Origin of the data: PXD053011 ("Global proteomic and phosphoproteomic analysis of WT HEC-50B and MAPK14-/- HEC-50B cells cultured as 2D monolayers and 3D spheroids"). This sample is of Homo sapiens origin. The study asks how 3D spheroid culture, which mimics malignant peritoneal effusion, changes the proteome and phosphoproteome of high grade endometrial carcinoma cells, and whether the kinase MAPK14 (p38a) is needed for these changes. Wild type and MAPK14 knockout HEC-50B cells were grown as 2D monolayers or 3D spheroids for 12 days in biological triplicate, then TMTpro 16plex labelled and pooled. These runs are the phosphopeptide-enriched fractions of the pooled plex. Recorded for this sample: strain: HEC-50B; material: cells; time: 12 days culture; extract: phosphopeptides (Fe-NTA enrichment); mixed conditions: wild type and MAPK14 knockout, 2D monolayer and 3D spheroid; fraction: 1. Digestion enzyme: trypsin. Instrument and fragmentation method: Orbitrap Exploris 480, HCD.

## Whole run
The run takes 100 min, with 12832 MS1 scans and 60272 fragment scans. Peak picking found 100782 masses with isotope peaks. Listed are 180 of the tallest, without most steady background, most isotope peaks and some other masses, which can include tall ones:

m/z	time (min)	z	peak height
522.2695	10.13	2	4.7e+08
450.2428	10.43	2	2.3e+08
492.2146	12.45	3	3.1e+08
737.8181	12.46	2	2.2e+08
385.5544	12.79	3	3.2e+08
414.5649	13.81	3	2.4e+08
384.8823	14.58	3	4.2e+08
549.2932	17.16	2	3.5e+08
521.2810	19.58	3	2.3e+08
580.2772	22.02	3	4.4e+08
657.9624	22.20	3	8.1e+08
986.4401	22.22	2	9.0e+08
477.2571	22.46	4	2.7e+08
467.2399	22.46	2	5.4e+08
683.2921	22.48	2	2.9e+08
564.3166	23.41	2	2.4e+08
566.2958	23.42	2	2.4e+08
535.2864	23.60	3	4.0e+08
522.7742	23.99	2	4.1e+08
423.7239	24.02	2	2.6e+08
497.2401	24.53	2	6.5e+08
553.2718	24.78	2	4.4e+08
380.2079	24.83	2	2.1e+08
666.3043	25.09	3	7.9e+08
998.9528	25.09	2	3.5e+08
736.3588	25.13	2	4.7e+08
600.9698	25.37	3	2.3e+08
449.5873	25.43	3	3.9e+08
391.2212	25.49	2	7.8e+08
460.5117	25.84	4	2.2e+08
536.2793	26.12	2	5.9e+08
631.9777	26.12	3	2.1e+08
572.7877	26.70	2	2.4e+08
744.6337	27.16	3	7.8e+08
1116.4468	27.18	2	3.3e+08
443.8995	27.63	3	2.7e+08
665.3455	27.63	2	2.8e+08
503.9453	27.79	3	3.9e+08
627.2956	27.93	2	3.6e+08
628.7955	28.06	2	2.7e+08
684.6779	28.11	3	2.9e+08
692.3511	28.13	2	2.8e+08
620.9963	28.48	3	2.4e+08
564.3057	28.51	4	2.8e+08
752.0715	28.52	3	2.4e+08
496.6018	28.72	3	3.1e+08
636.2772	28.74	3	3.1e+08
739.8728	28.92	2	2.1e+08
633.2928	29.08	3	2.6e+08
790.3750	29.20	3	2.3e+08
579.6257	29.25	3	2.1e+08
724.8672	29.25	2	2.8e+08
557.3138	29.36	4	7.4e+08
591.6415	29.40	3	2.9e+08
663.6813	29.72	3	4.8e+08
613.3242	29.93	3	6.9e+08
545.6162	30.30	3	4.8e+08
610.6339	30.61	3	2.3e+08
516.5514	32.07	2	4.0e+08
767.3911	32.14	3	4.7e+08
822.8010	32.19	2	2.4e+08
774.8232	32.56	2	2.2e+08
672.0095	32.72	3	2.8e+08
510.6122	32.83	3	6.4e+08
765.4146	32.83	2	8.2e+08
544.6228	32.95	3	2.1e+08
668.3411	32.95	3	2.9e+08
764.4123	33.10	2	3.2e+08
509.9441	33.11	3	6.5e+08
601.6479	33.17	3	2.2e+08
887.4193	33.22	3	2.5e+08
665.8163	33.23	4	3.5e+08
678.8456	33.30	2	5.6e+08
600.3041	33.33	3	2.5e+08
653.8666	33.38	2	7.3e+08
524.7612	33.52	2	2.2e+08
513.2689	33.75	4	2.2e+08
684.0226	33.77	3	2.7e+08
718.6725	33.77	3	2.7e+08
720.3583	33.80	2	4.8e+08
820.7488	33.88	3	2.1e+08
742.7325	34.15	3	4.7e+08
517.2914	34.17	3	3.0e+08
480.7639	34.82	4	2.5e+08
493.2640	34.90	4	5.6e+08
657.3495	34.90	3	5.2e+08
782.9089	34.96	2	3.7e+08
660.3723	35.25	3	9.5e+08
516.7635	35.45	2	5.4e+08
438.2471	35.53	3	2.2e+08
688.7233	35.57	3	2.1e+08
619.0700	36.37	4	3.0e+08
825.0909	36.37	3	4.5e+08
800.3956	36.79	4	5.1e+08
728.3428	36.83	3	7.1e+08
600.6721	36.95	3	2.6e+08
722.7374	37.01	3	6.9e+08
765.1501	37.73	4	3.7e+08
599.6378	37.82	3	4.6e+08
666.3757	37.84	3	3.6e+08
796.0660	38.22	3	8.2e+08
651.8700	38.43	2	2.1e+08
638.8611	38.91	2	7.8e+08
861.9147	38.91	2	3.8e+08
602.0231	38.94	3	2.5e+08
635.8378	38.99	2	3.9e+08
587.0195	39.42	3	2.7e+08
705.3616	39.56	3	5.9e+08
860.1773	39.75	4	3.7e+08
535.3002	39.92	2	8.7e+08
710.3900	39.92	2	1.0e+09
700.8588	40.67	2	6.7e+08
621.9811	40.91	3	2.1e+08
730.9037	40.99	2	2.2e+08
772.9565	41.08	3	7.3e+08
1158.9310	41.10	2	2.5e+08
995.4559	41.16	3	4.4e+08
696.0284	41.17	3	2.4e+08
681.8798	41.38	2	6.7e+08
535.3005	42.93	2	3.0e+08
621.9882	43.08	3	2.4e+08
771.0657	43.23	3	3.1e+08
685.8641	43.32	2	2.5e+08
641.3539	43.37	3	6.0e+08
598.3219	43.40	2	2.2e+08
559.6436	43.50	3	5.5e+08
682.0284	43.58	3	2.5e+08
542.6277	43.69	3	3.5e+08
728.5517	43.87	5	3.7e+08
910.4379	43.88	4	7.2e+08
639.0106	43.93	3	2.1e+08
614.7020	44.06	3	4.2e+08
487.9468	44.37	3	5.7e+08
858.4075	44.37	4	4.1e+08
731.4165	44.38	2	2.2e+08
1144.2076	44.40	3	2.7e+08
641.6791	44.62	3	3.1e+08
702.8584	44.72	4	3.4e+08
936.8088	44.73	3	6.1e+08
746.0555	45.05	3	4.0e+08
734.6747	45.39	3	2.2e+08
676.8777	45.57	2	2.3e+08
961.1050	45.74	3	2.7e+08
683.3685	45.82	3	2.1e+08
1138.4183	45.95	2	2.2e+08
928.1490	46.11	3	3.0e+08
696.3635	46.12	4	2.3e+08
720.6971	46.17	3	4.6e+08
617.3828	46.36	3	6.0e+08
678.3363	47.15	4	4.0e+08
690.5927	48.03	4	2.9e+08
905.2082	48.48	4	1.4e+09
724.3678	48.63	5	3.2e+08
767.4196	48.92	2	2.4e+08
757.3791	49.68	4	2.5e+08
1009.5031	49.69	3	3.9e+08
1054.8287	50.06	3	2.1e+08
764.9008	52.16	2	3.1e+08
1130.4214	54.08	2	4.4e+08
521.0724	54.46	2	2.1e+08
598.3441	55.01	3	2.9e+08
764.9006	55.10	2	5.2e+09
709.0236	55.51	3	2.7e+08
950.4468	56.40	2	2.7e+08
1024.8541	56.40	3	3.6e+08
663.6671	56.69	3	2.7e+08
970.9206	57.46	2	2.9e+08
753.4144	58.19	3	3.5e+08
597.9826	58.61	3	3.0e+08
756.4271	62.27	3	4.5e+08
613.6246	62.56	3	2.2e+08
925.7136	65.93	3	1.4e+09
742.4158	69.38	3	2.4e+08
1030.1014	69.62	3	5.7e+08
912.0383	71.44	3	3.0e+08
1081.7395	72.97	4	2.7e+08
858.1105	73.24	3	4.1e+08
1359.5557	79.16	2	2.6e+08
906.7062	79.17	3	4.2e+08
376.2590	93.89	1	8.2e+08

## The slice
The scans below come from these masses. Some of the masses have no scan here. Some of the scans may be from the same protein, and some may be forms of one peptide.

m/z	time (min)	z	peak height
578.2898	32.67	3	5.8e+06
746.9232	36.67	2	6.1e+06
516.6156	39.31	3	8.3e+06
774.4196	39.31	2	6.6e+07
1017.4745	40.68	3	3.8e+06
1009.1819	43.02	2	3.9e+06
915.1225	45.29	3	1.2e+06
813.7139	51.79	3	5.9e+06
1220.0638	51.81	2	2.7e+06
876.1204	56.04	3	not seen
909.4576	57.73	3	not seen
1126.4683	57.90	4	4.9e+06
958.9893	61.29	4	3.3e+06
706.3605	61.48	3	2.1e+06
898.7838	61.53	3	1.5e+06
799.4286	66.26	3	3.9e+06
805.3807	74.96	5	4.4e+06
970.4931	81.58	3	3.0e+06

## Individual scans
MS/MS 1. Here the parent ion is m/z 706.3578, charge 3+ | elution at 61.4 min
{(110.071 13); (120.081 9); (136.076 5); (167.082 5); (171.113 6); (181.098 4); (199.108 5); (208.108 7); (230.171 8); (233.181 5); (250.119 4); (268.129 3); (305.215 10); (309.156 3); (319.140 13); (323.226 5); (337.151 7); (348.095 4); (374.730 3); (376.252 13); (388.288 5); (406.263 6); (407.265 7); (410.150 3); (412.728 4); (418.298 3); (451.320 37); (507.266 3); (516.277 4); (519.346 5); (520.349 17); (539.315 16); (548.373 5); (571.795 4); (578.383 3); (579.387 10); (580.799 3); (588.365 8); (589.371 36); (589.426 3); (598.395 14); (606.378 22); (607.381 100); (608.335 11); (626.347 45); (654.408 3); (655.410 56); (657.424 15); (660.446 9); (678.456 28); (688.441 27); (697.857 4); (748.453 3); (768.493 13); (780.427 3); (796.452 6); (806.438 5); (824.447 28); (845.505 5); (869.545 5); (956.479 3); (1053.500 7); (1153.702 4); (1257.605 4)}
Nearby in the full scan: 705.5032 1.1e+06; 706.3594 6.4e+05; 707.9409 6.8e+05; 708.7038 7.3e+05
Assignment: (tmtpro)-AYSPTC(cam)S(ph)PTLGFK(tmtpro), 99%
Source protein: Transcription factor Gibbin (AHDC1, Q5TGY3)
Annotated peaks:
{(110.071 13) unassigned; (120.081 9) immonium F; (136.076 5) immonium Y; (167.082 5) unassigned; (171.113 6) unassigned; (181.098 4) unassigned; (199.108 5) unassigned; (208.108 7) unassigned; (230.171 8) unassigned; (233.181 5) unassigned; (250.119 4) unassigned; (268.129 3) unassigned; (305.215 10) whole tag; (309.156 3) unassigned; (319.140 13) unassigned; (323.226 5) unassigned; (337.151 7) unassigned; (348.095 4) unassigned; (374.730 3) unassigned; (376.252 13) b1; (388.288 5) unassigned; (406.263 6) unassigned; (407.265 7) unassigned; (410.150 3) unassigned; (412.728 4) unassigned; (418.298 3) unassigned; (451.320 37) y1; (507.266 3) unassigned; (516.277 4) unassigned; (519.346 5) unassigned; (520.349 17) unassigned; (539.315 16) b2; (548.373 5) unassigned; (571.795 4) unassigned; (578.383 3) unassigned; (579.387 10) unassigned; (580.799 3) unassigned; (588.365 8) unassigned; (589.371 36) unassigned; (589.426 3) unassigned; (598.395 14) unassigned; (606.378 22) unassigned; (607.381 100) unassigned; (608.335 11) b3-H2O; (626.347 45) b3; (654.408 3) unassigned; (655.410 56) y3; (657.424 15) unassigned; (660.446 9) unassigned; (678.456 28) unassigned; (688.441 27) unassigned; (697.857 4) unassigned; (748.453 3) unassigned; (768.493 13) y4; (780.427 3) unassigned; (796.452 6) a5; (806.438 5) b5-H2O; (824.447 28) b5; (845.505 5) unassigned; (869.545 5) y5; (956.479 3) unassigned; (1053.500 7) b7-H3PO4; (1153.702 4) unassigned; (1257.605 4) unassigned}

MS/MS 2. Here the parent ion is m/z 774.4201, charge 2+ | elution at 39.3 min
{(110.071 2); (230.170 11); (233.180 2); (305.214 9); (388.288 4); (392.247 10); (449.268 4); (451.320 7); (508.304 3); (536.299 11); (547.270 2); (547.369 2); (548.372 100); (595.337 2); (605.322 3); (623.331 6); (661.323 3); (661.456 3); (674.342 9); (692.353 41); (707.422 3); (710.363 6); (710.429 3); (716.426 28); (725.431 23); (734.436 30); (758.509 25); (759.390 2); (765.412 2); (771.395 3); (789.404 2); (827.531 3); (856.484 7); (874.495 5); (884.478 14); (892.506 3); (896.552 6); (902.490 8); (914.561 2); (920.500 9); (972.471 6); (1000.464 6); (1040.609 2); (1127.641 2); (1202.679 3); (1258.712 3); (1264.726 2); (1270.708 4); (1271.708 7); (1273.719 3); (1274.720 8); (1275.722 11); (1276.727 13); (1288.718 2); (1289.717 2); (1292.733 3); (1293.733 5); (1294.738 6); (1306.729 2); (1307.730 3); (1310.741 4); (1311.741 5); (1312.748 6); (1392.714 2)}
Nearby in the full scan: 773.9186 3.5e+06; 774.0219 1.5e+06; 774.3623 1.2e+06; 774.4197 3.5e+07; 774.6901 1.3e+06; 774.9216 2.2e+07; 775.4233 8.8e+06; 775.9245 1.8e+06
Assignment: (tmtpro)-SGSSS(ph)PLPK(tmtpro), 99%
Source protein: Glucocorticoid-induced transcript 1 protein (GLCCI1, Q86VQ1)
Annotated peaks:
{(110.071 2) unassigned; (230.170 11) unassigned; (233.180 2) unassigned; (305.214 9) whole tag; (388.288 4) unassigned; (392.247 10) b1; (449.268 4) b2; (451.320 7) y1; (508.304 3) a3; (536.299 11) b3; (547.270 2) unassigned; (547.369 2) unassigned; (548.372 100) y2; (595.337 2) a4; (605.322 3) b4-H2O; (623.331 6) b4; (661.323 3) unassigned; (661.456 3) y3; (674.342 9) unassigned; (692.353 41) b5-H3PO4; (707.422 3) unassigned; (710.363 6) unassigned; (710.429 3) unassigned; (716.426 28) unassigned; (725.431 23) precursor-H3PO4 2+; (734.436 30) unassigned; (758.509 25) y4; (759.390 2) unassigned; (765.412 2) precursor-H2O 2+; (771.395 3) unassigned; (789.404 2) b6-H3PO4; (827.531 3) y5-H3PO4; (856.484 7) unassigned; (874.495 5) unassigned; (884.478 14) unassigned; (892.506 3) unassigned; (896.552 6) unassigned; (902.490 8) b7-H3PO4; (914.561 2) y6-H3PO4; (920.500 9) unassigned; (972.471 6) a7; (1000.464 6) b7; (1040.609 2) unassigned; (1127.641 2) unassigned; (1202.679 3) unassigned; (1258.712 3) unassigned; (1264.726 2) unassigned; (1270.708 4) unassigned; (1271.708 7) unassigned; (1273.719 3) unassigned; (1274.720 8) unassigned; (1275.722 11) unassigned; (1276.727 13) unassigned; (1288.718 2) unassigned; (1289.717 2) unassigned; (1292.733 3) unassigned; (1293.733 5) unassigned; (1294.738 6) unassigned; (1306.729 2) unassigned; (1307.730 3) unassigned; (1310.741 4) unassigned; (1311.741 5) unassigned; (1312.748 6) unassigned; (1392.714 2) unassigned}

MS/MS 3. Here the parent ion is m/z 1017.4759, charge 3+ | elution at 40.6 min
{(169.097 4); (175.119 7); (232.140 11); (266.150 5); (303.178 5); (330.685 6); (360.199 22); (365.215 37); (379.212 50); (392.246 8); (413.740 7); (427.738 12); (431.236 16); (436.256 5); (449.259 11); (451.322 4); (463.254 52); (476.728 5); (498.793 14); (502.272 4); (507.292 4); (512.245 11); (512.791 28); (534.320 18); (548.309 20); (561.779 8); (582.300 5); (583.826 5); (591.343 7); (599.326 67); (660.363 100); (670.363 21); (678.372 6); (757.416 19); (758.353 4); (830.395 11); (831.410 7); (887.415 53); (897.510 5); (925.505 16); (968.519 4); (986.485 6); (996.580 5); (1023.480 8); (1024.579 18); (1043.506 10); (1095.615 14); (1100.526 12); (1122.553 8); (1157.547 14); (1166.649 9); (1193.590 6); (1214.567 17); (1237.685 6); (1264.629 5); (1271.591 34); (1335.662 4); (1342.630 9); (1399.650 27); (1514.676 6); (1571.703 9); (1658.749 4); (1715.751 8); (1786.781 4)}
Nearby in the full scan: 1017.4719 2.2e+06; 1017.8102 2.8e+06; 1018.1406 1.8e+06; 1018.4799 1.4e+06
Assignment: (tmtpro)-SAAGS(ph)PPAVAAAGSGN(deam)GAGGGGGVGC(cam)APAAGAGR, 90%
Source protein: Glucocorticoid-induced transcript 1 protein (GLCCI1, Q86VQ1)
Annotated peaks:
{(169.097 4) internal PA; (175.119 7) y1; (232.140 11) y2; (266.150 5) internal PPA; (303.178 5) y3; (330.685 6) unassigned; (360.199 22) y4; (365.215 37) unassigned; (379.212 50) unassigned; (392.246 8) b1; (413.740 7) unassigned; (427.738 12) unassigned; (431.236 16) y5; (436.256 5) internal PPAVA; (449.259 11) unassigned; (451.322 4) unassigned; (463.254 52) unassigned; (476.728 5) unassigned; (498.793 14) unassigned; (502.272 4) y6; (507.292 4) internal PPAVAA; (512.245 11) unassigned; (512.791 28) unassigned; (534.320 18) b3; (548.309 20) unassigned; (561.779 8) unassigned; (582.300 5) y7-NH3; (583.826 5) unassigned; (591.343 7) b4; (599.326 67) y7; (660.363 100) b5-H3PO4; (670.363 21) y8; (678.372 6) unassigned; (757.416 19) b6-H3PO4; (758.353 4) unassigned; (830.395 11) y9; (831.410 7) unassigned; (887.415 53) y10; (897.510 5) unassigned; (925.505 16) b8-H3PO4; (968.519 4) unassigned; (986.485 6) y11; (996.580 5) unassigned; (1023.480 8) b8; (1024.579 18) b9-H3PO4; (1043.506 10) y12; (1095.615 14) b10-H3PO4; (1100.526 12) y13; (1122.553 8) b9; (1157.547 14) y14; (1166.649 9) b11-H3PO4; (1193.590 6) b10; (1214.567 17) y15; (1237.685 6) b12-H3PO4; (1264.629 5) b11; (1271.591 34) y16; (1335.662 4) b12; (1342.630 9) y17; (1399.650 27) y18; (1514.676 6) y19; (1571.703 9) y20; (1658.749 4) unassigned; (1715.751 8) y22; (1786.781 4) y23}

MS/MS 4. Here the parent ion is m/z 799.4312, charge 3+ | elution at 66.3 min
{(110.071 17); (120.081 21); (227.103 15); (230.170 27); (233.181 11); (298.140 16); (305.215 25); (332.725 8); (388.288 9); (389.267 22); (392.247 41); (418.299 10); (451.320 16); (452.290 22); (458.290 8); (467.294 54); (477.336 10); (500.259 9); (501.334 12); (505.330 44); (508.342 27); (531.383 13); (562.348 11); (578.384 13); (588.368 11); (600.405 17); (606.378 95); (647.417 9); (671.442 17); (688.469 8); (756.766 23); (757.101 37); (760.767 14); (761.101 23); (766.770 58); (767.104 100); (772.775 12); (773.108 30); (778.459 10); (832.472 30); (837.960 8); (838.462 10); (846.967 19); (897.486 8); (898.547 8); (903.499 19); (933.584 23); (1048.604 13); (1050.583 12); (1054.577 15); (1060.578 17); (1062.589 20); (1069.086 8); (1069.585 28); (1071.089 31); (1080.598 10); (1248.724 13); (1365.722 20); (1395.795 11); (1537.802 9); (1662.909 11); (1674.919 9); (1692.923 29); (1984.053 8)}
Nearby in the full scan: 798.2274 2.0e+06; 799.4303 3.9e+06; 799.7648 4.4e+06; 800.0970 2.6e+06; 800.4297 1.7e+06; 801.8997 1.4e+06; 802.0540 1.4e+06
Assignment: (tmtpro)-SLTPEAFSLDSS(ph)LRGK(tmtpro), 70%; alternatively (tmtpro)-SLTPEAFSLDS(ph)SLRGK(tmtpro), 25%
Source protein: Tyrosine-protein phosphatase non-receptor type 23 (PTPN23, Q9H3S7)
Annotated peaks for the leading candidate:
{(110.071 17) unassigned; (120.081 21) immonium F; (227.103 15) internal PE; (230.170 27) unassigned; (233.181 11) unassigned; (298.140 16) internal PEA; (305.215 25) whole tag; (332.725 8) y3 2+; (388.288 9) unassigned; (389.267 22) y4 2+; (392.247 41) b1; (418.299 10) unassigned; (451.320 16) y1; (452.290 22) unassigned; (458.290 8) unassigned; (467.294 54) y6-H3PO4 2+; (477.336 10) a2; (500.259 9) unassigned; (501.334 12) unassigned; (505.330 44) b2; (508.342 27) y2; (531.383 13) unassigned; (562.348 11) unassigned; (578.384 13) a3; (588.368 11) b3-H2O; (600.405 17) unassigned; (606.378 95) b3; (647.417 9) y3-NH3; (671.442 17) unassigned; (688.469 8) unassigned; (756.766 23) unassigned; (757.101 37) unassigned; (760.767 14) unassigned; (761.101 23) unassigned; (766.770 58) precursor-H3PO4 3+; (767.104 100) precursor-H3PO4 3+ isotope; (772.775 12) unassigned; (773.108 30) unassigned; (778.459 10) unassigned; (832.472 30) b5; (837.960 8) unassigned; (838.462 10) unassigned; (846.967 19) y13-H3PO4 2+; (897.486 8) y14-H3PO4 2+; (898.547 8) unassigned; (903.499 19) unassigned; (933.584 23) y6-H3PO4; (1048.604 13) y7-H3PO4; (1050.583 12) b7; (1054.577 15) unassigned; (1060.578 17) unassigned; (1062.589 20) unassigned; (1069.086 8) unassigned; (1069.585 28) unassigned; (1071.089 31) unassigned; (1080.598 10) unassigned; (1248.724 13) y9-H3PO4; (1365.722 20) b10; (1395.795 11) y10-H3PO4; (1537.802 9) unassigned; (1662.909 11) unassigned; (1674.919 9) unassigned; (1692.923 29) y13-H3PO4; (1984.053 8) unassigned}

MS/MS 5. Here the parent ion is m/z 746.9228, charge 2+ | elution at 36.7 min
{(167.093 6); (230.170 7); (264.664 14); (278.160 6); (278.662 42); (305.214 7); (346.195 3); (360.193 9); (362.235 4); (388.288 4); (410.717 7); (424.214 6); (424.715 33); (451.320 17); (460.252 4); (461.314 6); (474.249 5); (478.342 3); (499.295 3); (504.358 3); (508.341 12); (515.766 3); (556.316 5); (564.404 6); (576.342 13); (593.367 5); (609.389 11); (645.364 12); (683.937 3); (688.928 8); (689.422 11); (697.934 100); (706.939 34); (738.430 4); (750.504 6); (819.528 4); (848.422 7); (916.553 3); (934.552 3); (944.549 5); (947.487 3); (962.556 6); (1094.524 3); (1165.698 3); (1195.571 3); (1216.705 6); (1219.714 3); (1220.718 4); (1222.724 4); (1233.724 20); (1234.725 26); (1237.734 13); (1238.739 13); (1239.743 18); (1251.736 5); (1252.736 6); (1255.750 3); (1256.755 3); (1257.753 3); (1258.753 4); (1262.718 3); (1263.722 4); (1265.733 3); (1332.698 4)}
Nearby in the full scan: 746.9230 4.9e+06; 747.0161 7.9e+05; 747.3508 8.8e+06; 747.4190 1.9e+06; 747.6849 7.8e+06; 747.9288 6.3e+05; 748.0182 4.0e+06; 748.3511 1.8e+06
Assignment: (tmtpro)-RDS(ph)SVIK(tmtpro), 75%
Source protein: Homeobox-containing protein 1 (HMBOX1, Q6NT76), if the peptide is right
Annotated peaks:
{(167.093 6) unassigned; (230.170 7) unassigned; (264.664 14) unassigned; (278.160 6) unassigned; (278.662 42) unassigned; (305.214 7) whole tag; (346.195 3) unassigned; (360.193 9) unassigned; (362.235 4) unassigned; (388.288 4) unassigned; (410.717 7) unassigned; (424.214 6) unassigned; (424.715 33) unassigned; (451.320 17) y1; (460.252 4) unassigned; (461.314 6) b1; (474.249 5) unassigned; (478.342 3) unassigned; (499.295 3) unassigned; (504.358 3) unassigned; (508.341 12) unassigned; (515.766 3) unassigned; (556.316 5) unassigned; (564.404 6) y2; (576.342 13) b2; (593.367 5) unassigned; (609.389 11) unassigned; (645.364 12) b3-H3PO4; (683.937 3) unassigned; (688.928 8) unassigned; (689.422 11) unassigned; (697.934 100) precursor-H3PO4 2+; (706.939 34) unassigned; (738.430 4) unassigned; (750.504 6) y4; (819.528 4) y5-H3PO4; (848.422 7) unassigned; (916.553 3) unassigned; (934.552 3) y6-H3PO4; (944.549 5) b6-H3PO4; (947.487 3) unassigned; (962.556 6) unassigned; (1094.524 3) unassigned; (1165.698 3) unassigned; (1195.571 3) unassigned; (1216.705 6) unassigned; (1219.714 3) unassigned; (1220.718 4) unassigned; (1222.724 4) unassigned; (1233.724 20) unassigned; (1234.725 26) unassigned; (1237.734 13) unassigned; (1238.739 13) unassigned; (1239.743 18) unassigned; (1251.736 5) unassigned; (1252.736 6) unassigned; (1255.750 3) unassigned; (1256.755 3) unassigned; (1257.753 3) unassigned; (1258.753 4) unassigned; (1262.718 3) unassigned; (1263.722 4) unassigned; (1265.733 3) unassigned; (1332.698 4) unassigned}

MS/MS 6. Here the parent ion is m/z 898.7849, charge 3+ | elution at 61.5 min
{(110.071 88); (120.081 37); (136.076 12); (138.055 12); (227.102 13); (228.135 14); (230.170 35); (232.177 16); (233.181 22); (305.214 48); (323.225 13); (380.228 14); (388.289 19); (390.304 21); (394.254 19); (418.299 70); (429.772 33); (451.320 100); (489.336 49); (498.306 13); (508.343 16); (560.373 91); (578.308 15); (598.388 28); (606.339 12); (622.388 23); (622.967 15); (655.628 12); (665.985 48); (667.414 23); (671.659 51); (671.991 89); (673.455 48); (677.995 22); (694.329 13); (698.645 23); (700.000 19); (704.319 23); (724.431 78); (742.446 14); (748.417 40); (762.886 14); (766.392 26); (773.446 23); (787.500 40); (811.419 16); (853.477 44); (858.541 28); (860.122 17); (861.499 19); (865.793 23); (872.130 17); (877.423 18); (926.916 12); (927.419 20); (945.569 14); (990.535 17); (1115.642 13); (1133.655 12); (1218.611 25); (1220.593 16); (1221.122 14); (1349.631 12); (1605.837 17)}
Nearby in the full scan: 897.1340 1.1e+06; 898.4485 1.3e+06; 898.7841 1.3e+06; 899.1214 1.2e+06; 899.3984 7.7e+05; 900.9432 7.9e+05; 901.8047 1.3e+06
Assignment: (tmtpro)-IAALNASSTIEDDHEGS(ph)FK(tmtpro) isolated at M+1, 99%
Source protein: Calcineurin-binding protein cabin-1 (CABIN1, Q9Y6J0)
Annotated peaks:
{(110.071 88) immonium H; (120.081 37) immonium F; (136.076 12) unassigned; (138.055 12) unassigned; (227.102 13) unassigned; (228.135 14) internal LN; (230.170 35) unassigned; (232.177 16) unassigned; (233.181 22) unassigned; (305.214 48) whole tag; (323.225 13) unassigned; (380.228 14) unassigned; (388.289 19) unassigned; (390.304 21) a1; (394.254 19) unassigned; (418.299 70) b1; (429.772 33) unassigned; (451.320 100) y1; (489.336 49) b2; (498.306 13) unassigned; (508.343 16) unassigned; (560.373 91) b3; (578.308 15) unassigned; (598.388 28) y2; (606.339 12) unassigned; (622.388 23) unassigned; (622.967 15) unassigned; (655.628 12) unassigned; (665.985 48) unassigned; (667.414 23) y3-H3PO4; (671.659 51) unassigned; (671.991 89) unassigned; (673.455 48) b4; (677.995 22) unassigned; (694.329 13) unassigned; (698.645 23) unassigned; (700.000 19) unassigned; (704.319 23) unassigned; (724.431 78) y4-H3PO4; (742.446 14) unassigned; (748.417 40) unassigned; (762.886 14) unassigned; (766.392 26) unassigned; (773.446 23) unassigned; (787.500 40) b5; (811.419 16) unassigned; (853.477 44) y5-H3PO4; (858.541 28) b6; (860.122 17) unassigned; (861.499 19) unassigned; (865.793 23) precursor-H3PO4 3+; (872.130 17) unassigned; (877.423 18) unassigned; (926.916 12) unassigned; (927.419 20) unassigned; (945.569 14) b7; (990.535 17) y6-H3PO4; (1115.642 13) b9-H2O; (1133.655 12) b9; (1218.611 25) unassigned; (1220.593 16) y8-H3PO4; (1221.122 14) unassigned; (1349.631 12) y9-H3PO4; (1605.837 17) b13}

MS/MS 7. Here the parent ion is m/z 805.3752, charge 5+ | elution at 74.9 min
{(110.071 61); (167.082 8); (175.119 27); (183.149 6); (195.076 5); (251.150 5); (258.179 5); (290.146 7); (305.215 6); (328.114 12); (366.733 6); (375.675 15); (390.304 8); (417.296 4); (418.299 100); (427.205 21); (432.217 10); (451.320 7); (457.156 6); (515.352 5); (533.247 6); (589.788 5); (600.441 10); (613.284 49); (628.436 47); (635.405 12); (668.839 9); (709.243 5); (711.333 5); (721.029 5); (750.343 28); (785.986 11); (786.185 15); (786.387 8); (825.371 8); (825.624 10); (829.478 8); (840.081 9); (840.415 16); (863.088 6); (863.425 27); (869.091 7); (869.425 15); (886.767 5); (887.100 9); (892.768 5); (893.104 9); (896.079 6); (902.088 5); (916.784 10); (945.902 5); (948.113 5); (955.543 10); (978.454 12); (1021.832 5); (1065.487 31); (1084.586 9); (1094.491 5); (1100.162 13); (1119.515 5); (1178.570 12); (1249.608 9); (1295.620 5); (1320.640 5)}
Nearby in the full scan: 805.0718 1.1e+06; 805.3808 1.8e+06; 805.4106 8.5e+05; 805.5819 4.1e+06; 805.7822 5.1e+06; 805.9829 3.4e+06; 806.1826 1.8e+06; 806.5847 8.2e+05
Assignment: (tmtpro)-LPLPDDEHDLSDRELELEDS(ph)AALSDLHWHDR, 45%; alternatively (tmtpro)-LPLPDDEHDLS(ph)DRELELEDSAALSDLHWHDR, 40%
Source protein: Nesprin-1 (SYNE1, Q8NF91)
Annotated peaks for the leading candidate:
{(110.071 61) immonium H; (167.082 8) unassigned; (175.119 27) y1; (183.149 6) unassigned; (195.076 5) unassigned; (251.150 5) internal LH; (258.179 5) unassigned; (290.146 7) y2; (305.215 6) whole tag; (328.114 12) internal PDD; (366.733 6) unassigned; (375.675 15) y5 2+; (390.304 8) a1; (417.296 4) unassigned; (418.299 100) b1; (427.205 21) y3; (432.217 10) y6 2+; (451.320 7) unassigned; (457.156 6) internal PDDE; (515.352 5) b2; (533.247 6) y8 2+; (589.788 5) y9 2+; (600.441 10) a3; (613.284 49) y4; (628.436 47) b3; (635.405 12) unassigned; (668.839 9) b9 2+; (709.243 5) internal PDDEHD; (711.333 5) unassigned; (721.029 5) unassigned; (750.343 28) y5; (785.986 11) unassigned; (786.185 15) unassigned; (786.387 8) unassigned; (825.371 8) unassigned; (825.624 10) unassigned; (829.478 8) unassigned; (840.081 9) unassigned; (840.415 16) unassigned; (863.088 6) unassigned; (863.425 27) y6; (869.091 7) unassigned; (869.425 15) unassigned; (886.767 5) unassigned; (887.100 9) unassigned; (892.768 5) unassigned; (893.104 9) unassigned; (896.079 6) unassigned; (902.088 5) unassigned; (916.784 10) unassigned; (945.902 5) unassigned; (948.113 5) unassigned; (955.543 10) b6; (978.454 12) y7; (1021.832 5) unassigned; (1065.487 31) y8; (1084.586 9) b7; (1094.491 5) unassigned; (1100.162 13) unassigned; (1119.515 5) unassigned; (1178.570 12) y9; (1249.608 9) y10; (1295.620 5) unassigned; (1320.640 5) y11}

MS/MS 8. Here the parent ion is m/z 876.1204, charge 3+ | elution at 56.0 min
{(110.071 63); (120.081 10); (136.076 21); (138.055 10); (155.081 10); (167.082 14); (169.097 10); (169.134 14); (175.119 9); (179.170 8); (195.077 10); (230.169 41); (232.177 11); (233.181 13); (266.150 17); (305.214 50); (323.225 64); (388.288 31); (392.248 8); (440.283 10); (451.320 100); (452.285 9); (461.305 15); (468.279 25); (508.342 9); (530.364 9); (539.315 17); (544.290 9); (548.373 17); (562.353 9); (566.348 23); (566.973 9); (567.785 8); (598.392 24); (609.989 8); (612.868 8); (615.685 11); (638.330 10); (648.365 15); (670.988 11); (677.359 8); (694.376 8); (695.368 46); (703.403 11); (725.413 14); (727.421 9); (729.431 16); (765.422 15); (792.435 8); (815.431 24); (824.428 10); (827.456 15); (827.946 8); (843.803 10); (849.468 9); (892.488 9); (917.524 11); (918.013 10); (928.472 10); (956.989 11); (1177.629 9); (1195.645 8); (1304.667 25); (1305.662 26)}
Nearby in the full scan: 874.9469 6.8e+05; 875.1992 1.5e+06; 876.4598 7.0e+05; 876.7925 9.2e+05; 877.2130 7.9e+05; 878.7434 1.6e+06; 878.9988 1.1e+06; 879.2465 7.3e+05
Assignment: (tmtpro)-YASS(ph)PK(tmtpro)PNNSYMFK(tmtpro), 85%; alternatively (tmtpro)-YAS(ph)SPK(tmtpro)PNNSYMFK(tmtpro), 10%
Source protein: Glucocorticoid-induced transcript 1 protein (GLCCI1, Q86VQ1)
Annotated peaks for the leading candidate:
{(110.071 63) unassigned; (120.081 10) immonium F; (136.076 21) immonium Y; (138.055 10) unassigned; (155.081 10) unassigned; (167.082 14) unassigned; (169.097 10) unassigned; (169.134 14) unassigned; (175.119 9) unassigned; (179.170 8) unassigned; (195.077 10) unassigned; (230.169 41) unassigned; (232.177 11) unassigned; (233.181 13) unassigned; (266.150 17) unassigned; (305.214 50) whole tag; (323.225 64) unassigned; (388.288 31) unassigned; (392.248 8) unassigned; (440.283 10) a1; (451.320 100) y1; (452.285 9) unassigned; (461.305 15) unassigned; (468.279 25) b1; (508.342 9) unassigned; (530.364 9) unassigned; (539.315 17) b2; (544.290 9) unassigned; (548.373 17) unassigned; (562.353 9) unassigned; (566.348 23) unassigned; (566.973 9) unassigned; (567.785 8) unassigned; (598.392 24) y2; (609.989 8) unassigned; (612.868 8) b6-H3PO4 2+; (615.685 11) unassigned; (638.330 10) unassigned; (648.365 15) unassigned; (670.988 11) unassigned; (677.359 8) unassigned; (694.376 8) unassigned; (695.368 46) b4-H3PO4; (703.403 11) unassigned; (725.413 14) unassigned; (727.421 9) unassigned; (729.431 16) y3; (765.422 15) unassigned; (792.435 8) b5-H3PO4; (815.431 24) b9-H2O 2+; (824.428 10) b9 2+; (827.456 15) unassigned; (827.946 8) unassigned; (843.803 10) unassigned; (849.468 9) unassigned; (892.488 9) y4; (917.524 11) y10 2+; (918.013 10) unassigned; (928.472 10) unassigned; (956.989 11) unassigned; (1177.629 9) unassigned; (1195.645 8) unassigned; (1304.667 25) y8; (1305.662 26) b6-NH3}

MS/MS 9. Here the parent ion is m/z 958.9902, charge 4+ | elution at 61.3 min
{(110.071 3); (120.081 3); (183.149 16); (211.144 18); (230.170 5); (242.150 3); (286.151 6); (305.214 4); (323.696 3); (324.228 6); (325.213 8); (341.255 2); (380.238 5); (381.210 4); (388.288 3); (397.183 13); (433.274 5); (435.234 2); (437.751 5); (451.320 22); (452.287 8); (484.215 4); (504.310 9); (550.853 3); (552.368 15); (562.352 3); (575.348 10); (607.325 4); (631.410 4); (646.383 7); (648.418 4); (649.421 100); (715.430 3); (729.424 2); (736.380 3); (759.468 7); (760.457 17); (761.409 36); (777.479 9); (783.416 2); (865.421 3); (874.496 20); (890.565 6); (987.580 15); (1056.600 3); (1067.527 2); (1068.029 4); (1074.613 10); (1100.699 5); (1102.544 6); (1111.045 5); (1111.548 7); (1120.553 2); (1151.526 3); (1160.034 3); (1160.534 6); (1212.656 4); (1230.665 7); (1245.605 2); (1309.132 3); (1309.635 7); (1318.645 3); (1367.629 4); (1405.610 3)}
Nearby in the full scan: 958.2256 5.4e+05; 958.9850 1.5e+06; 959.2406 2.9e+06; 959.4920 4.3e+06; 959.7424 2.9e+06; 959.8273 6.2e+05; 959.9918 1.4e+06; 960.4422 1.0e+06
Assignment: (tmtpro)-GAAAADLLSSS(ph)PESQHGGTQSPGGGQPLLQPTK(tmtpro), 50%; alternatively (tmtpro)-GAAAADLLSSSPESQHGGTQS(ph)PGGGQPLLQPTK(tmtpro), 20%; alternatively (tmtpro)-GAAAADLLSS(ph)SPESQHGGTQSPGGGQPLLQPTK(tmtpro), 10%
Source protein: Tyrosine-protein phosphatase non-receptor type 23 (PTPN23, Q9H3S7), if the peptide is right
Annotated peaks for the leading candidate:
{(110.071 3) immonium H; (120.081 3) unassigned; (183.149 16) internal PL-CO; (211.144 18) internal PL; (230.170 5) unassigned; (242.150 3) internal LQ; (286.151 6) unassigned; (305.214 4) whole tag; (323.696 3) unassigned; (324.228 6) internal PLL; (325.213 8) y3 2+; (341.255 2) unassigned; (380.238 5) y4-H2O 2+; (381.210 4) unassigned; (388.288 3) unassigned; (397.183 13) internal PGGGQ; (433.274 5) b2; (435.234 2) unassigned; (437.751 5) unassigned; (451.320 22) y1; (452.287 8) internal QPLL; (484.215 4) unassigned; (504.310 9) b3; (550.853 3) y7 2+; (552.368 15) y2; (562.352 3) unassigned; (575.348 10) b4; (607.325 4) unassigned; (631.410 4) y3-H2O; (646.383 7) b5; (648.418 4) unassigned; (649.421 100) y3; (715.430 3) unassigned; (729.424 2) unassigned; (736.380 3) unassigned; (759.468 7) y4-H2O; (760.457 17) y4-NH3; (761.409 36) b6; (777.479 9) y4; (783.416 2) unassigned; (865.421 3) unassigned; (874.496 20) b7; (890.565 6) y5; (987.580 15) b8; (1056.600 3) b9-H2O; (1067.527 2) unassigned; (1068.029 4) unassigned; (1074.613 10) b9; (1100.699 5) y7; (1102.544 6) unassigned; (1111.045 5) unassigned; (1111.548 7) unassigned; (1120.553 2) unassigned; (1151.526 3) unassigned; (1160.034 3) b21-H2O 2+; (1160.534 6) b21-NH3 2+; (1212.656 4) unassigned; (1230.665 7) b11-H3PO4; (1245.605 2) unassigned; (1309.132 3) unassigned; (1309.635 7) unassigned; (1318.645 3) unassigned; (1367.629 4) unassigned; (1405.610 3) unassigned}

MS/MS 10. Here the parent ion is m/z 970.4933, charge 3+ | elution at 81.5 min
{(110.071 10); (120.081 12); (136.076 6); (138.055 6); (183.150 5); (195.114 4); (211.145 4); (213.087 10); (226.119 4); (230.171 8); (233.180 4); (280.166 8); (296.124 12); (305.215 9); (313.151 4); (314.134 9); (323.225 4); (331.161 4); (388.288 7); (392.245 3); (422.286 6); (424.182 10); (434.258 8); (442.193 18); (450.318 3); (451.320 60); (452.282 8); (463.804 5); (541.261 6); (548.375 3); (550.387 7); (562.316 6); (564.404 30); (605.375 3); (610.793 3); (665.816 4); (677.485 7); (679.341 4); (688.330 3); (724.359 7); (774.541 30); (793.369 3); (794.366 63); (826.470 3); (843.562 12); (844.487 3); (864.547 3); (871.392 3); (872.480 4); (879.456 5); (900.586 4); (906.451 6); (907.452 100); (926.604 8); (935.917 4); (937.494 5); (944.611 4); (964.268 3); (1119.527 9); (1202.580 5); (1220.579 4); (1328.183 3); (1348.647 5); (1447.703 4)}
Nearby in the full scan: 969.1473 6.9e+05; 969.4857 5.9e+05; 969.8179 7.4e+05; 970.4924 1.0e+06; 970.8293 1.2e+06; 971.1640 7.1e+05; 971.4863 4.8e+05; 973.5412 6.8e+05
Assignment: (tmtpro)-EMNDLPDTQVFIC(cam)TS(ph)PLLK(tmtpro), 99%
Source protein: 5'(3')-deoxyribonucleotidase, cytosolic type (NT5C, Q8TCD5)
Annotated peaks:
{(110.071 10) unassigned; (120.081 12) immonium F; (136.076 6) unassigned; (138.055 6) unassigned; (183.150 5) internal LP-CO; (195.114 4) unassigned; (211.145 4) internal LP; (213.087 10) internal PD; (226.119 4) unassigned; (230.171 8) unassigned; (233.180 4) unassigned; (280.166 8) unassigned; (296.124 12) internal PDT-H2O; (305.215 9) whole tag; (313.151 4) unassigned; (314.134 9) internal PDT; (323.225 4) unassigned; (331.161 4) unassigned; (388.288 7) unassigned; (392.245 3) unassigned; (422.286 6) y5-H3PO4 2+; (424.182 10) unassigned; (434.258 8) b1; (442.193 18) internal PDTQ; (450.318 3) unassigned; (451.320 60) y1; (452.282 8) unassigned; (463.804 5) unassigned; (541.261 6) internal PDTQV; (548.375 3) unassigned; (550.387 7) unassigned; (562.316 6) unassigned; (564.404 30) y2; (605.375 3) unassigned; (610.793 3) unassigned; (665.816 4) unassigned; (677.485 7) y3; (679.341 4) b3; (688.330 3) internal PDTQVF; (724.359 7) unassigned; (774.541 30) y4; (793.369 3) unassigned; (794.366 63) b4; (826.470 3) unassigned; (843.562 12) y5-H3PO4; (844.487 3) unassigned; (864.547 3) unassigned; (871.392 3) unassigned; (872.480 4) unassigned; (879.456 5) a5; (900.586 4) unassigned; (906.451 6) unassigned; (907.452 100) b5; (926.604 8) unassigned; (935.917 4) unassigned; (937.494 5) unassigned; (944.611 4) y6-H3PO4; (964.268 3) unassigned; (1119.527 9) b7; (1202.580 5) unassigned; (1220.579 4) b8; (1328.183 3) unassigned; (1348.647 5) b9; (1447.703 4) b10}

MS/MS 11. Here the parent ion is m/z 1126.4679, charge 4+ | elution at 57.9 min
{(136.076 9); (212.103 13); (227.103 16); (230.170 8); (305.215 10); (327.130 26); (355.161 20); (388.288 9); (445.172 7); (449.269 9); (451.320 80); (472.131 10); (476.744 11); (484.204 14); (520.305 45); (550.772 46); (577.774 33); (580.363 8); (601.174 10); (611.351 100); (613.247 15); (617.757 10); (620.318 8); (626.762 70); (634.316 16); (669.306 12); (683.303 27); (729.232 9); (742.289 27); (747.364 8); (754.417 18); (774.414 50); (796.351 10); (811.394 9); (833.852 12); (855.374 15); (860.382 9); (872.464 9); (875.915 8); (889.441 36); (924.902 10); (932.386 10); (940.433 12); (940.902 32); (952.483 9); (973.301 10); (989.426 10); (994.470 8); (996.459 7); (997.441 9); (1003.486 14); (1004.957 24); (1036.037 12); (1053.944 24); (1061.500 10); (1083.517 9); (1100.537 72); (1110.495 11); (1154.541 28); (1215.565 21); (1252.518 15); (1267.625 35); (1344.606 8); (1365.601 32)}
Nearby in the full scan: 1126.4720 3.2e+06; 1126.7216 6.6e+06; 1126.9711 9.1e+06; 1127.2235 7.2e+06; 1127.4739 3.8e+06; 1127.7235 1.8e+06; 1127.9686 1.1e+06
Assignment: (tmtpro)-GSAPHS(ph)ESDLPEQEEEILGS(ph)DDDEQEDPNDYC(cam)K(tmtpro), 95%
Source protein: SRSF protein kinase 1 (SRPK1, Q96SB4)
Annotated peaks:
{(136.076 9) immonium Y; (212.103 13) internal PN; (227.103 16) internal PE; (230.170 8) unassigned; (305.215 10) whole tag; (327.130 26) internal DPN; (355.161 20) internal PEQ; (388.288 9) unassigned; (445.172 7) unassigned; (449.269 9) b2; (451.320 80) y1; (472.131 10) unassigned; (476.744 11) b7-H3PO4 2+; (484.204 14) internal PEQE; (520.305 45) b3; (550.772 46) y6 2+; (577.774 33) b9-H3PO4 2+; (580.363 8) unassigned; (601.174 10) unassigned; (611.351 100) y2; (613.247 15) internal PEQEE; (617.757 10) b9-H2O 2+; (620.318 8) unassigned; (626.762 70) b9 2+; (634.316 16) b10-H3PO4 2+; (669.306 12) unassigned; (683.303 27) b10 2+; (729.232 9) unassigned; (742.289 27) internal PEQEEE; (747.364 8) b12-H3PO4 2+; (754.417 18) b5; (774.414 50) y3; (796.351 10) b12 2+; (811.394 9) b13-H3PO4 2+; (833.852 12) unassigned; (855.374 15) unassigned; (860.382 9) b13 2+; (872.464 9) unassigned; (875.915 8) b14-H3PO4 2+; (889.441 36) y4; (924.902 10) b14 2+; (932.386 10) unassigned; (940.433 12) b15-H3PO4 2+; (940.902 32) unassigned; (952.483 9) b7-H3PO4; (973.301 10) unassigned; (989.426 10) b15 2+; (994.470 8) unassigned; (996.459 7) unassigned; (997.441 9) unassigned; (1003.486 14) y5; (1004.957 24) b16-H3PO4 2+; (1036.037 12) unassigned; (1053.944 24) b16 2+; (1061.500 10) b17-H3PO4 2+; (1083.517 9) y6-NH3; (1100.537 72) y6; (1110.495 11) b17 2+; (1154.541 28) b9-H3PO4; (1215.565 21) y7; (1252.518 15) b9; (1267.625 35) b10-H3PO4; (1344.606 8) y8; (1365.601 32) b10}

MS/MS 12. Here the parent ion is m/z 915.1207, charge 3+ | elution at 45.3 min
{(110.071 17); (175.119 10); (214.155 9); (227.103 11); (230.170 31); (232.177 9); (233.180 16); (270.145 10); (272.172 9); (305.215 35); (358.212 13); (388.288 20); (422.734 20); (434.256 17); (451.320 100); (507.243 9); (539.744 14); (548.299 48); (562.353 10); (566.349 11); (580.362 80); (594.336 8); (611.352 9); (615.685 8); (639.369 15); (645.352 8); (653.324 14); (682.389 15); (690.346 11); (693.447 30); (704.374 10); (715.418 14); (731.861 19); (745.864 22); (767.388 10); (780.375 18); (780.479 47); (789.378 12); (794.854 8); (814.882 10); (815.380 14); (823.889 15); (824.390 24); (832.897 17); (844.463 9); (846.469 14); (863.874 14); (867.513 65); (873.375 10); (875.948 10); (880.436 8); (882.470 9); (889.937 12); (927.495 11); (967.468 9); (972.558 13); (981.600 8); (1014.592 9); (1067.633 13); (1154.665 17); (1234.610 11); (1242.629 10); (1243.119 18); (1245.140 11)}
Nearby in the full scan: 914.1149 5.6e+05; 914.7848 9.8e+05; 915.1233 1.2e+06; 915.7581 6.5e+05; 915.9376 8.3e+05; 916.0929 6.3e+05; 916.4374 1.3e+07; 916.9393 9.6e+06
Assignment: (tmtpro)-RANS(ph)EASSSEGQSSLSSLEK(tmtpro) isolated at M+1, 99%
Source protein: Transcription factor Gibbin (AHDC1, Q5TGY3)
Annotated peaks:
{(110.071 17) unassigned; (175.119 10) unassigned; (214.155 9) unassigned; (227.103 11) unassigned; (230.170 31) unassigned; (232.177 9) unassigned; (233.180 16) unassigned; (270.145 10) unassigned; (272.172 9) unassigned; (305.215 35) whole tag; (358.212 13) b4-H3PO4 2+; (388.288 20) unassigned; (422.734 20) b5-H3PO4 2+; (434.256 17) y5 2+; (451.320 100) y1; (507.243 9) b6 2+; (539.744 14) unassigned; (548.299 48) unassigned; (562.353 10) y2-H2O; (566.349 11) unassigned; (580.362 80) y2; (594.336 8) unassigned; (611.352 9) unassigned; (615.685 8) unassigned; (639.369 15) unassigned; (645.352 8) unassigned; (653.324 14) b10-H3PO4 2+; (682.389 15) unassigned; (690.346 11) unassigned; (693.447 30) y3; (704.374 10) unassigned; (715.418 14) b4-H3PO4; (731.861 19) unassigned; (745.864 22) b12-H3PO4 2+; (767.388 10) unassigned; (780.375 18) unassigned; (780.479 47) y4; (789.378 12) b13-H3PO4 2+; (794.854 8) b12 2+; (814.882 10) unassigned; (815.380 14) unassigned; (823.889 15) unassigned; (824.390 24) unassigned; (832.897 17) b14-H3PO4 2+; (844.463 9) b5-H3PO4; (846.469 14) unassigned; (863.874 14) unassigned; (867.513 65) y5; (873.375 10) b14-NH3 2+; (875.948 10) unassigned; (880.436 8) unassigned; (882.470 9) unassigned; (889.937 12) unassigned; (927.495 11) unassigned; (967.468 9) unassigned; (972.558 13) unassigned; (981.600 8) unassigned; (1014.592 9) unassigned; (1067.633 13) y7; (1154.665 17) y8; (1234.610 11) unassigned; (1242.629 10) unassigned; (1243.119 18) unassigned; (1245.140 11) unassigned}

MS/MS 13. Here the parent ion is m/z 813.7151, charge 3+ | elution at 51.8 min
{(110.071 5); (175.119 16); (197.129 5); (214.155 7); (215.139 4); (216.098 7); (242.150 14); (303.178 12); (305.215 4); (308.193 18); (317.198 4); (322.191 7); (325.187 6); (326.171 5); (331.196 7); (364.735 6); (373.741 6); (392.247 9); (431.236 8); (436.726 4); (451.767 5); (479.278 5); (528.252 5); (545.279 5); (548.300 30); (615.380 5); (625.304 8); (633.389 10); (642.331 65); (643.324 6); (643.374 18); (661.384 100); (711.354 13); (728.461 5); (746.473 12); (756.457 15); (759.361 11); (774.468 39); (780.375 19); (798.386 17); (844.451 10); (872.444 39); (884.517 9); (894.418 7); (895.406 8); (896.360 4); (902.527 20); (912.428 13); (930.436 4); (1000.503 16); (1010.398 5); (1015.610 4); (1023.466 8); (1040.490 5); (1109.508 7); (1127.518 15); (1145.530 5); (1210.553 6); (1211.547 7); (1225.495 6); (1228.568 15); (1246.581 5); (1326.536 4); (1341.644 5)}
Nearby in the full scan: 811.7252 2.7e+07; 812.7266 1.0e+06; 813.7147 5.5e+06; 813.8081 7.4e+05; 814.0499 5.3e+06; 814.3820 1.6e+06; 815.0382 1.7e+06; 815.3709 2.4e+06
Assignment: (tmtpro)-SSS(ph)LIQLTSQNSS(ph)PNQQR, 95%
Source protein: Cleavage and polyadenylation specificity factor subunit 4 (CPSF4, O95639)
Annotated peaks:
{(110.071 5) unassigned; (175.119 16) y1; (197.129 5) internal LT-H2O; (214.155 7) internal IQ-CO; (215.139 4) internal LT; (216.098 7) internal SQ; (242.150 14) internal IQ; (303.178 12) y2; (305.215 4) whole tag; (308.193 18) unassigned; (317.198 4) unassigned; (322.191 7) unassigned; (325.187 6) unassigned; (326.171 5) unassigned; (331.196 7) unassigned; (364.735 6) unassigned; (373.741 6) unassigned; (392.247 9) b1; (431.236 8) y3; (436.726 4) unassigned; (451.767 5) unassigned; (479.278 5) b2; (528.252 5) y4-NH3; (545.279 5) y4; (548.300 30) b3-H3PO4; (615.380 5) unassigned; (625.304 8) y5-NH3; (633.389 10) unassigned; (642.331 65) y5; (643.324 6) unassigned; (643.374 18) unassigned; (661.384 100) b4-H3PO4; (711.354 13) y6-H3PO4; (728.461 5) unassigned; (746.473 12) unassigned; (756.457 15) unassigned; (759.361 11) b4; (774.468 39) b5-H3PO4; (780.375 19) unassigned; (798.386 17) y7-H3PO4; (844.451 10) a5; (872.444 39) b5; (884.517 9) unassigned; (894.418 7) unassigned; (895.406 8) unassigned; (896.360 4) y7; (902.527 20) b6-H3PO4; (912.428 13) y8-H3PO4; (930.436 4) unassigned; (1000.503 16) b6; (1010.398 5) y8; (1015.610 4) b7-H3PO4; (1023.466 8) unassigned; (1040.490 5) y9-H3PO4; (1109.508 7) unassigned; (1127.518 15) y10-H3PO4; (1145.530 5) unassigned; (1210.553 6) unassigned; (1211.547 7) unassigned; (1225.495 6) y10; (1228.568 15) y11-H3PO4; (1246.581 5) unassigned; (1326.536 4) y11; (1341.644 5) y12-H3PO4}

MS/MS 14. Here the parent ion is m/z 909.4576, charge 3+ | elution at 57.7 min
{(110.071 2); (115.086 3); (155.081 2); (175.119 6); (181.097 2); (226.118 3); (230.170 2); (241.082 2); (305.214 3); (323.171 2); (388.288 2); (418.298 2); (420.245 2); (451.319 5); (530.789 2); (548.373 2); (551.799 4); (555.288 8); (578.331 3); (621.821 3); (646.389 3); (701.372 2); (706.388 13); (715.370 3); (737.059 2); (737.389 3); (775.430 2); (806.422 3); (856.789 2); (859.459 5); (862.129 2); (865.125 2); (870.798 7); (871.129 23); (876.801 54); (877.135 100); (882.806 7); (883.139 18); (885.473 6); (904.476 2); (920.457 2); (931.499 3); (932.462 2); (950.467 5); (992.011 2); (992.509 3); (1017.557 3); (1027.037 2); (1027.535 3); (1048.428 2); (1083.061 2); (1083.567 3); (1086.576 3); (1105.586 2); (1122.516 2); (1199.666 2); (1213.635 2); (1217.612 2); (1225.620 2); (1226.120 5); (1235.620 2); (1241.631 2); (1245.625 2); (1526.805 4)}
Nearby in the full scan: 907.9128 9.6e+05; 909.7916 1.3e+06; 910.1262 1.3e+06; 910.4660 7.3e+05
Assignment: (tmtpro)-DRGPESRPTELS(ph)LEELSISAR, 99%
Source protein: Calcineurin-binding protein cabin-1 (CABIN1, Q9Y6J0)
Annotated peaks:
{(110.071 2) unassigned; (115.086 3) unassigned; (155.081 2) unassigned; (175.119 6) y1; (181.097 2) unassigned; (226.118 3) unassigned; (230.170 2) unassigned; (241.082 2) unassigned; (305.214 3) whole tag; (323.171 2) unassigned; (388.288 2) unassigned; (418.298 2) unassigned; (420.245 2) b1; (451.319 5) unassigned; (530.789 2) unassigned; (548.373 2) unassigned; (551.799 4) b7 2+; (555.288 8) unassigned; (578.331 3) unassigned; (621.821 3) unassigned; (646.389 3) y6; (701.372 2) unassigned; (706.388 13) unassigned; (715.370 3) b10 2+; (737.059 2) unassigned; (737.389 3) unassigned; (775.430 2) y7; (806.422 3) b12-H3PO4 2+; (856.789 2) unassigned; (859.459 5) b5; (862.129 2) unassigned; (865.125 2) unassigned; (870.798 7) unassigned; (871.129 23) unassigned; (876.801 54) precursor-H3PO4 3+; (877.135 100) precursor-H3PO4 3+ isotope; (882.806 7) unassigned; (883.139 18) unassigned; (885.473 6) y16-H3PO4 2+; (904.476 2) y8; (920.457 2) unassigned; (931.499 3) unassigned; (932.462 2) unassigned; (950.467 5) unassigned; (992.011 2) b15-H3PO4 2+; (992.509 3) b15-H3PO4 2+ isotope; (1017.557 3) y9; (1027.037 2) y19-H3PO4 2+; (1027.535 3) y19-H3PO4 2+ isotope; (1048.428 2) unassigned; (1083.061 2) unassigned; (1083.567 3) unassigned; (1086.576 3) y10-H3PO4; (1105.586 2) unassigned; (1122.516 2) unassigned; (1199.666 2) unassigned; (1213.635 2) unassigned; (1217.612 2) unassigned; (1225.620 2) unassigned; (1226.120 5) unassigned; (1235.620 2) unassigned; (1241.631 2) unassigned; (1245.625 2) unassigned; (1526.805 4) y14-H3PO4}

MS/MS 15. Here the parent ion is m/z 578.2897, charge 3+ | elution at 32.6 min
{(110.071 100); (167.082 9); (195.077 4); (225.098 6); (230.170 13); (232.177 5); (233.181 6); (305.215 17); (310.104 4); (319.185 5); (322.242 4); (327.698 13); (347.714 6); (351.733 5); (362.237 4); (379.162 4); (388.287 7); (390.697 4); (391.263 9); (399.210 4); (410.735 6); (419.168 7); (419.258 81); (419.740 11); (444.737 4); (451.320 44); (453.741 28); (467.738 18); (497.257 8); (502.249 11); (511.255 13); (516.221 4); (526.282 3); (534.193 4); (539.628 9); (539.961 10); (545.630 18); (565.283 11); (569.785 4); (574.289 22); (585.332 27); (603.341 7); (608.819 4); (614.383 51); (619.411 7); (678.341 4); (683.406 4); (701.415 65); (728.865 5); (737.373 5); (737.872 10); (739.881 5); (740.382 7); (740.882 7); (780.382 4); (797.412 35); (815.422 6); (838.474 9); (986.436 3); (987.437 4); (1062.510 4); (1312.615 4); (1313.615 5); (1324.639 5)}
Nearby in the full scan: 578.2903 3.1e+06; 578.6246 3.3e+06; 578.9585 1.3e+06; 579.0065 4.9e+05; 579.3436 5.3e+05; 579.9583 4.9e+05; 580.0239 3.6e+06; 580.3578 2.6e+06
Assignment: (tmtpro)-NPS(ph)PDHSYK(tmtpro), 99%
Source protein: U2 small nuclear ribonucleoprotein auxiliary factor 35 kDa subunit-related protein 2 (ZRSR2, Q15696)
Annotated peaks:
{(110.071 100) immonium H; (167.082 9) unassigned; (195.077 4) unassigned; (225.098 6) internal HS; (230.170 13) unassigned; (232.177 5) unassigned; (233.181 6) unassigned; (305.215 17) whole tag; (310.104 4) unassigned; (319.185 5) unassigned; (322.242 4) unassigned; (327.698 13) unassigned; (347.714 6) unassigned; (351.733 5) unassigned; (362.237 4) unassigned; (379.162 4) unassigned; (388.287 7) unassigned; (390.697 4) unassigned; (391.263 9) a1; (399.210 4) unassigned; (410.735 6) y4-H2O 2+; (419.168 7) unassigned; (419.258 81) b1; (419.740 11) y4 2+; (444.737 4) unassigned; (451.320 44) y1; (453.741 28) unassigned; (467.738 18) b6-H3PO4 2+; (497.257 8) unassigned; (502.249 11) unassigned; (511.255 13) b7-H3PO4 2+; (516.221 4) unassigned; (526.282 3) unassigned; (534.193 4) unassigned; (539.628 9) unassigned; (539.961 10) unassigned; (545.630 18) precursor-H3PO4 3+; (565.283 11) unassigned; (569.785 4) unassigned; (574.289 22) unassigned; (585.332 27) b3-H3PO4; (603.341 7) unassigned; (608.819 4) y8-H3PO4 2+; (614.383 51) y2; (619.411 7) unassigned; (678.341 4) unassigned; (683.406 4) y3-H2O; (701.415 65) y3; (728.865 5) unassigned; (737.373 5) unassigned; (737.872 10) unassigned; (739.881 5) unassigned; (740.382 7) unassigned; (740.882 7) unassigned; (780.382 4) unassigned; (797.412 35) b5-H3PO4; (815.422 6) unassigned; (838.474 9) y4; (986.436 3) unassigned; (987.437 4) unassigned; (1062.510 4) unassigned; (1312.615 4) unassigned; (1313.615 5) unassigned; (1324.639 5) unassigned}

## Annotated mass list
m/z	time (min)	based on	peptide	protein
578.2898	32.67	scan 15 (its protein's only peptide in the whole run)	(tmtpro)-NPS(ph)PDHSYK(tmtpro)	ZRSR2 (rests on one peptide)
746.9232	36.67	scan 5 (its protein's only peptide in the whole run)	(tmtpro)-RDS(ph)SVIK(tmtpro) (uncertain)	HMBOX1, if the peptide is right (rests on one peptide)
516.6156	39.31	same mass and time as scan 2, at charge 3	(tmtpro)-SGSSS(ph)PLPK(tmtpro)	GLCCI1
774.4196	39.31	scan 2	(tmtpro)-SGSSS(ph)PLPK(tmtpro)	GLCCI1
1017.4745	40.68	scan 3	(tmtpro)-SAAGS(ph)PPAVAAAGSGN(deam)GAGGGGGVGC(cam)APAAGAGR	GLCCI1
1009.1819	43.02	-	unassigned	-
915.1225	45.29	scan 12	(tmtpro)-RANS(ph)EASSSEGQSSLSSLEK(tmtpro) isolated at M+1	AHDC1
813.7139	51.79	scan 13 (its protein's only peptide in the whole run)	(tmtpro)-SSS(ph)LIQLTSQNSS(ph)PNQQR	CPSF4 (rests on one peptide)
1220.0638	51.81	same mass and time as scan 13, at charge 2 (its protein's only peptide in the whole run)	(tmtpro)-SSS(ph)LIQLTSQNSS(ph)PNQQR	CPSF4 (rests on one peptide)
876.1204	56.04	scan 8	(tmtpro)-YASS(ph)PK(tmtpro)PNNSYMFK(tmtpro) (site uncertain)	GLCCI1
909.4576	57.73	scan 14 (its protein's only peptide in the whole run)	(tmtpro)-DRGPESRPTELS(ph)LEELSISAR	CABIN1 (rests on one peptide)
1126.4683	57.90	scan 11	(tmtpro)-GSAPHS(ph)ESDLPEQEEEILGS(ph)DDDEQEDPNDYC(cam)K(tmtpro)	SRPK1
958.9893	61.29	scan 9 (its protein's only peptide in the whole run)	(tmtpro)-GAAAADLLSSS(ph)PESQHGGTQSPGGGQPLLQPTK(tmtpro) (only a guess)	PTPN23, if the peptide is right (rests on one peptide)
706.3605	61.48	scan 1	(tmtpro)-AYSPTC(cam)S(ph)PTLGFK(tmtpro)	AHDC1
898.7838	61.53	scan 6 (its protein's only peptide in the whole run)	(tmtpro)-IAALNASSTIEDDHEGS(ph)FK(tmtpro) isolated at M+1	CABIN1 (rests on one peptide)
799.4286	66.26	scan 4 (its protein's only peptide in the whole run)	(tmtpro)-SLTPEAFSLDSS(ph)LRGK(tmtpro) (site uncertain)	PTPN23 (rests on one peptide)
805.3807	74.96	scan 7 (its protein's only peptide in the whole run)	(tmtpro)-LPLPDDEHDLSDRELELEDS(ph)AALSDLHWHDR (site uncertain)	SYNE1 (rests on one peptide)
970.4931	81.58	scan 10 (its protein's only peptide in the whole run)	(tmtpro)-EMNDLPDTQVFIC(cam)TS(ph)PLLK(tmtpro)	NT5C (rests on one peptide)

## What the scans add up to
- Scans 1 and 12: 2 peptides of Transcription factor Gibbin (AHDC1, Q5TGY3). These scans cover residues 1184-1203 and 1397-1409 of its 1603 residues.
- Scans 2, 3 and 8: 3 peptides of Glucocorticoid-induced transcript 1 protein (GLCCI1, Q86VQ1). These scans cover residues 26-59 and 394-416 of its 547 residues.
- Scans 6 and 14: 2 peptides of Calcineurin-binding protein cabin-1 (CABIN1, Q9Y6J0). These scans cover residues 4-22 and 1787-1807 of its 2220 residues.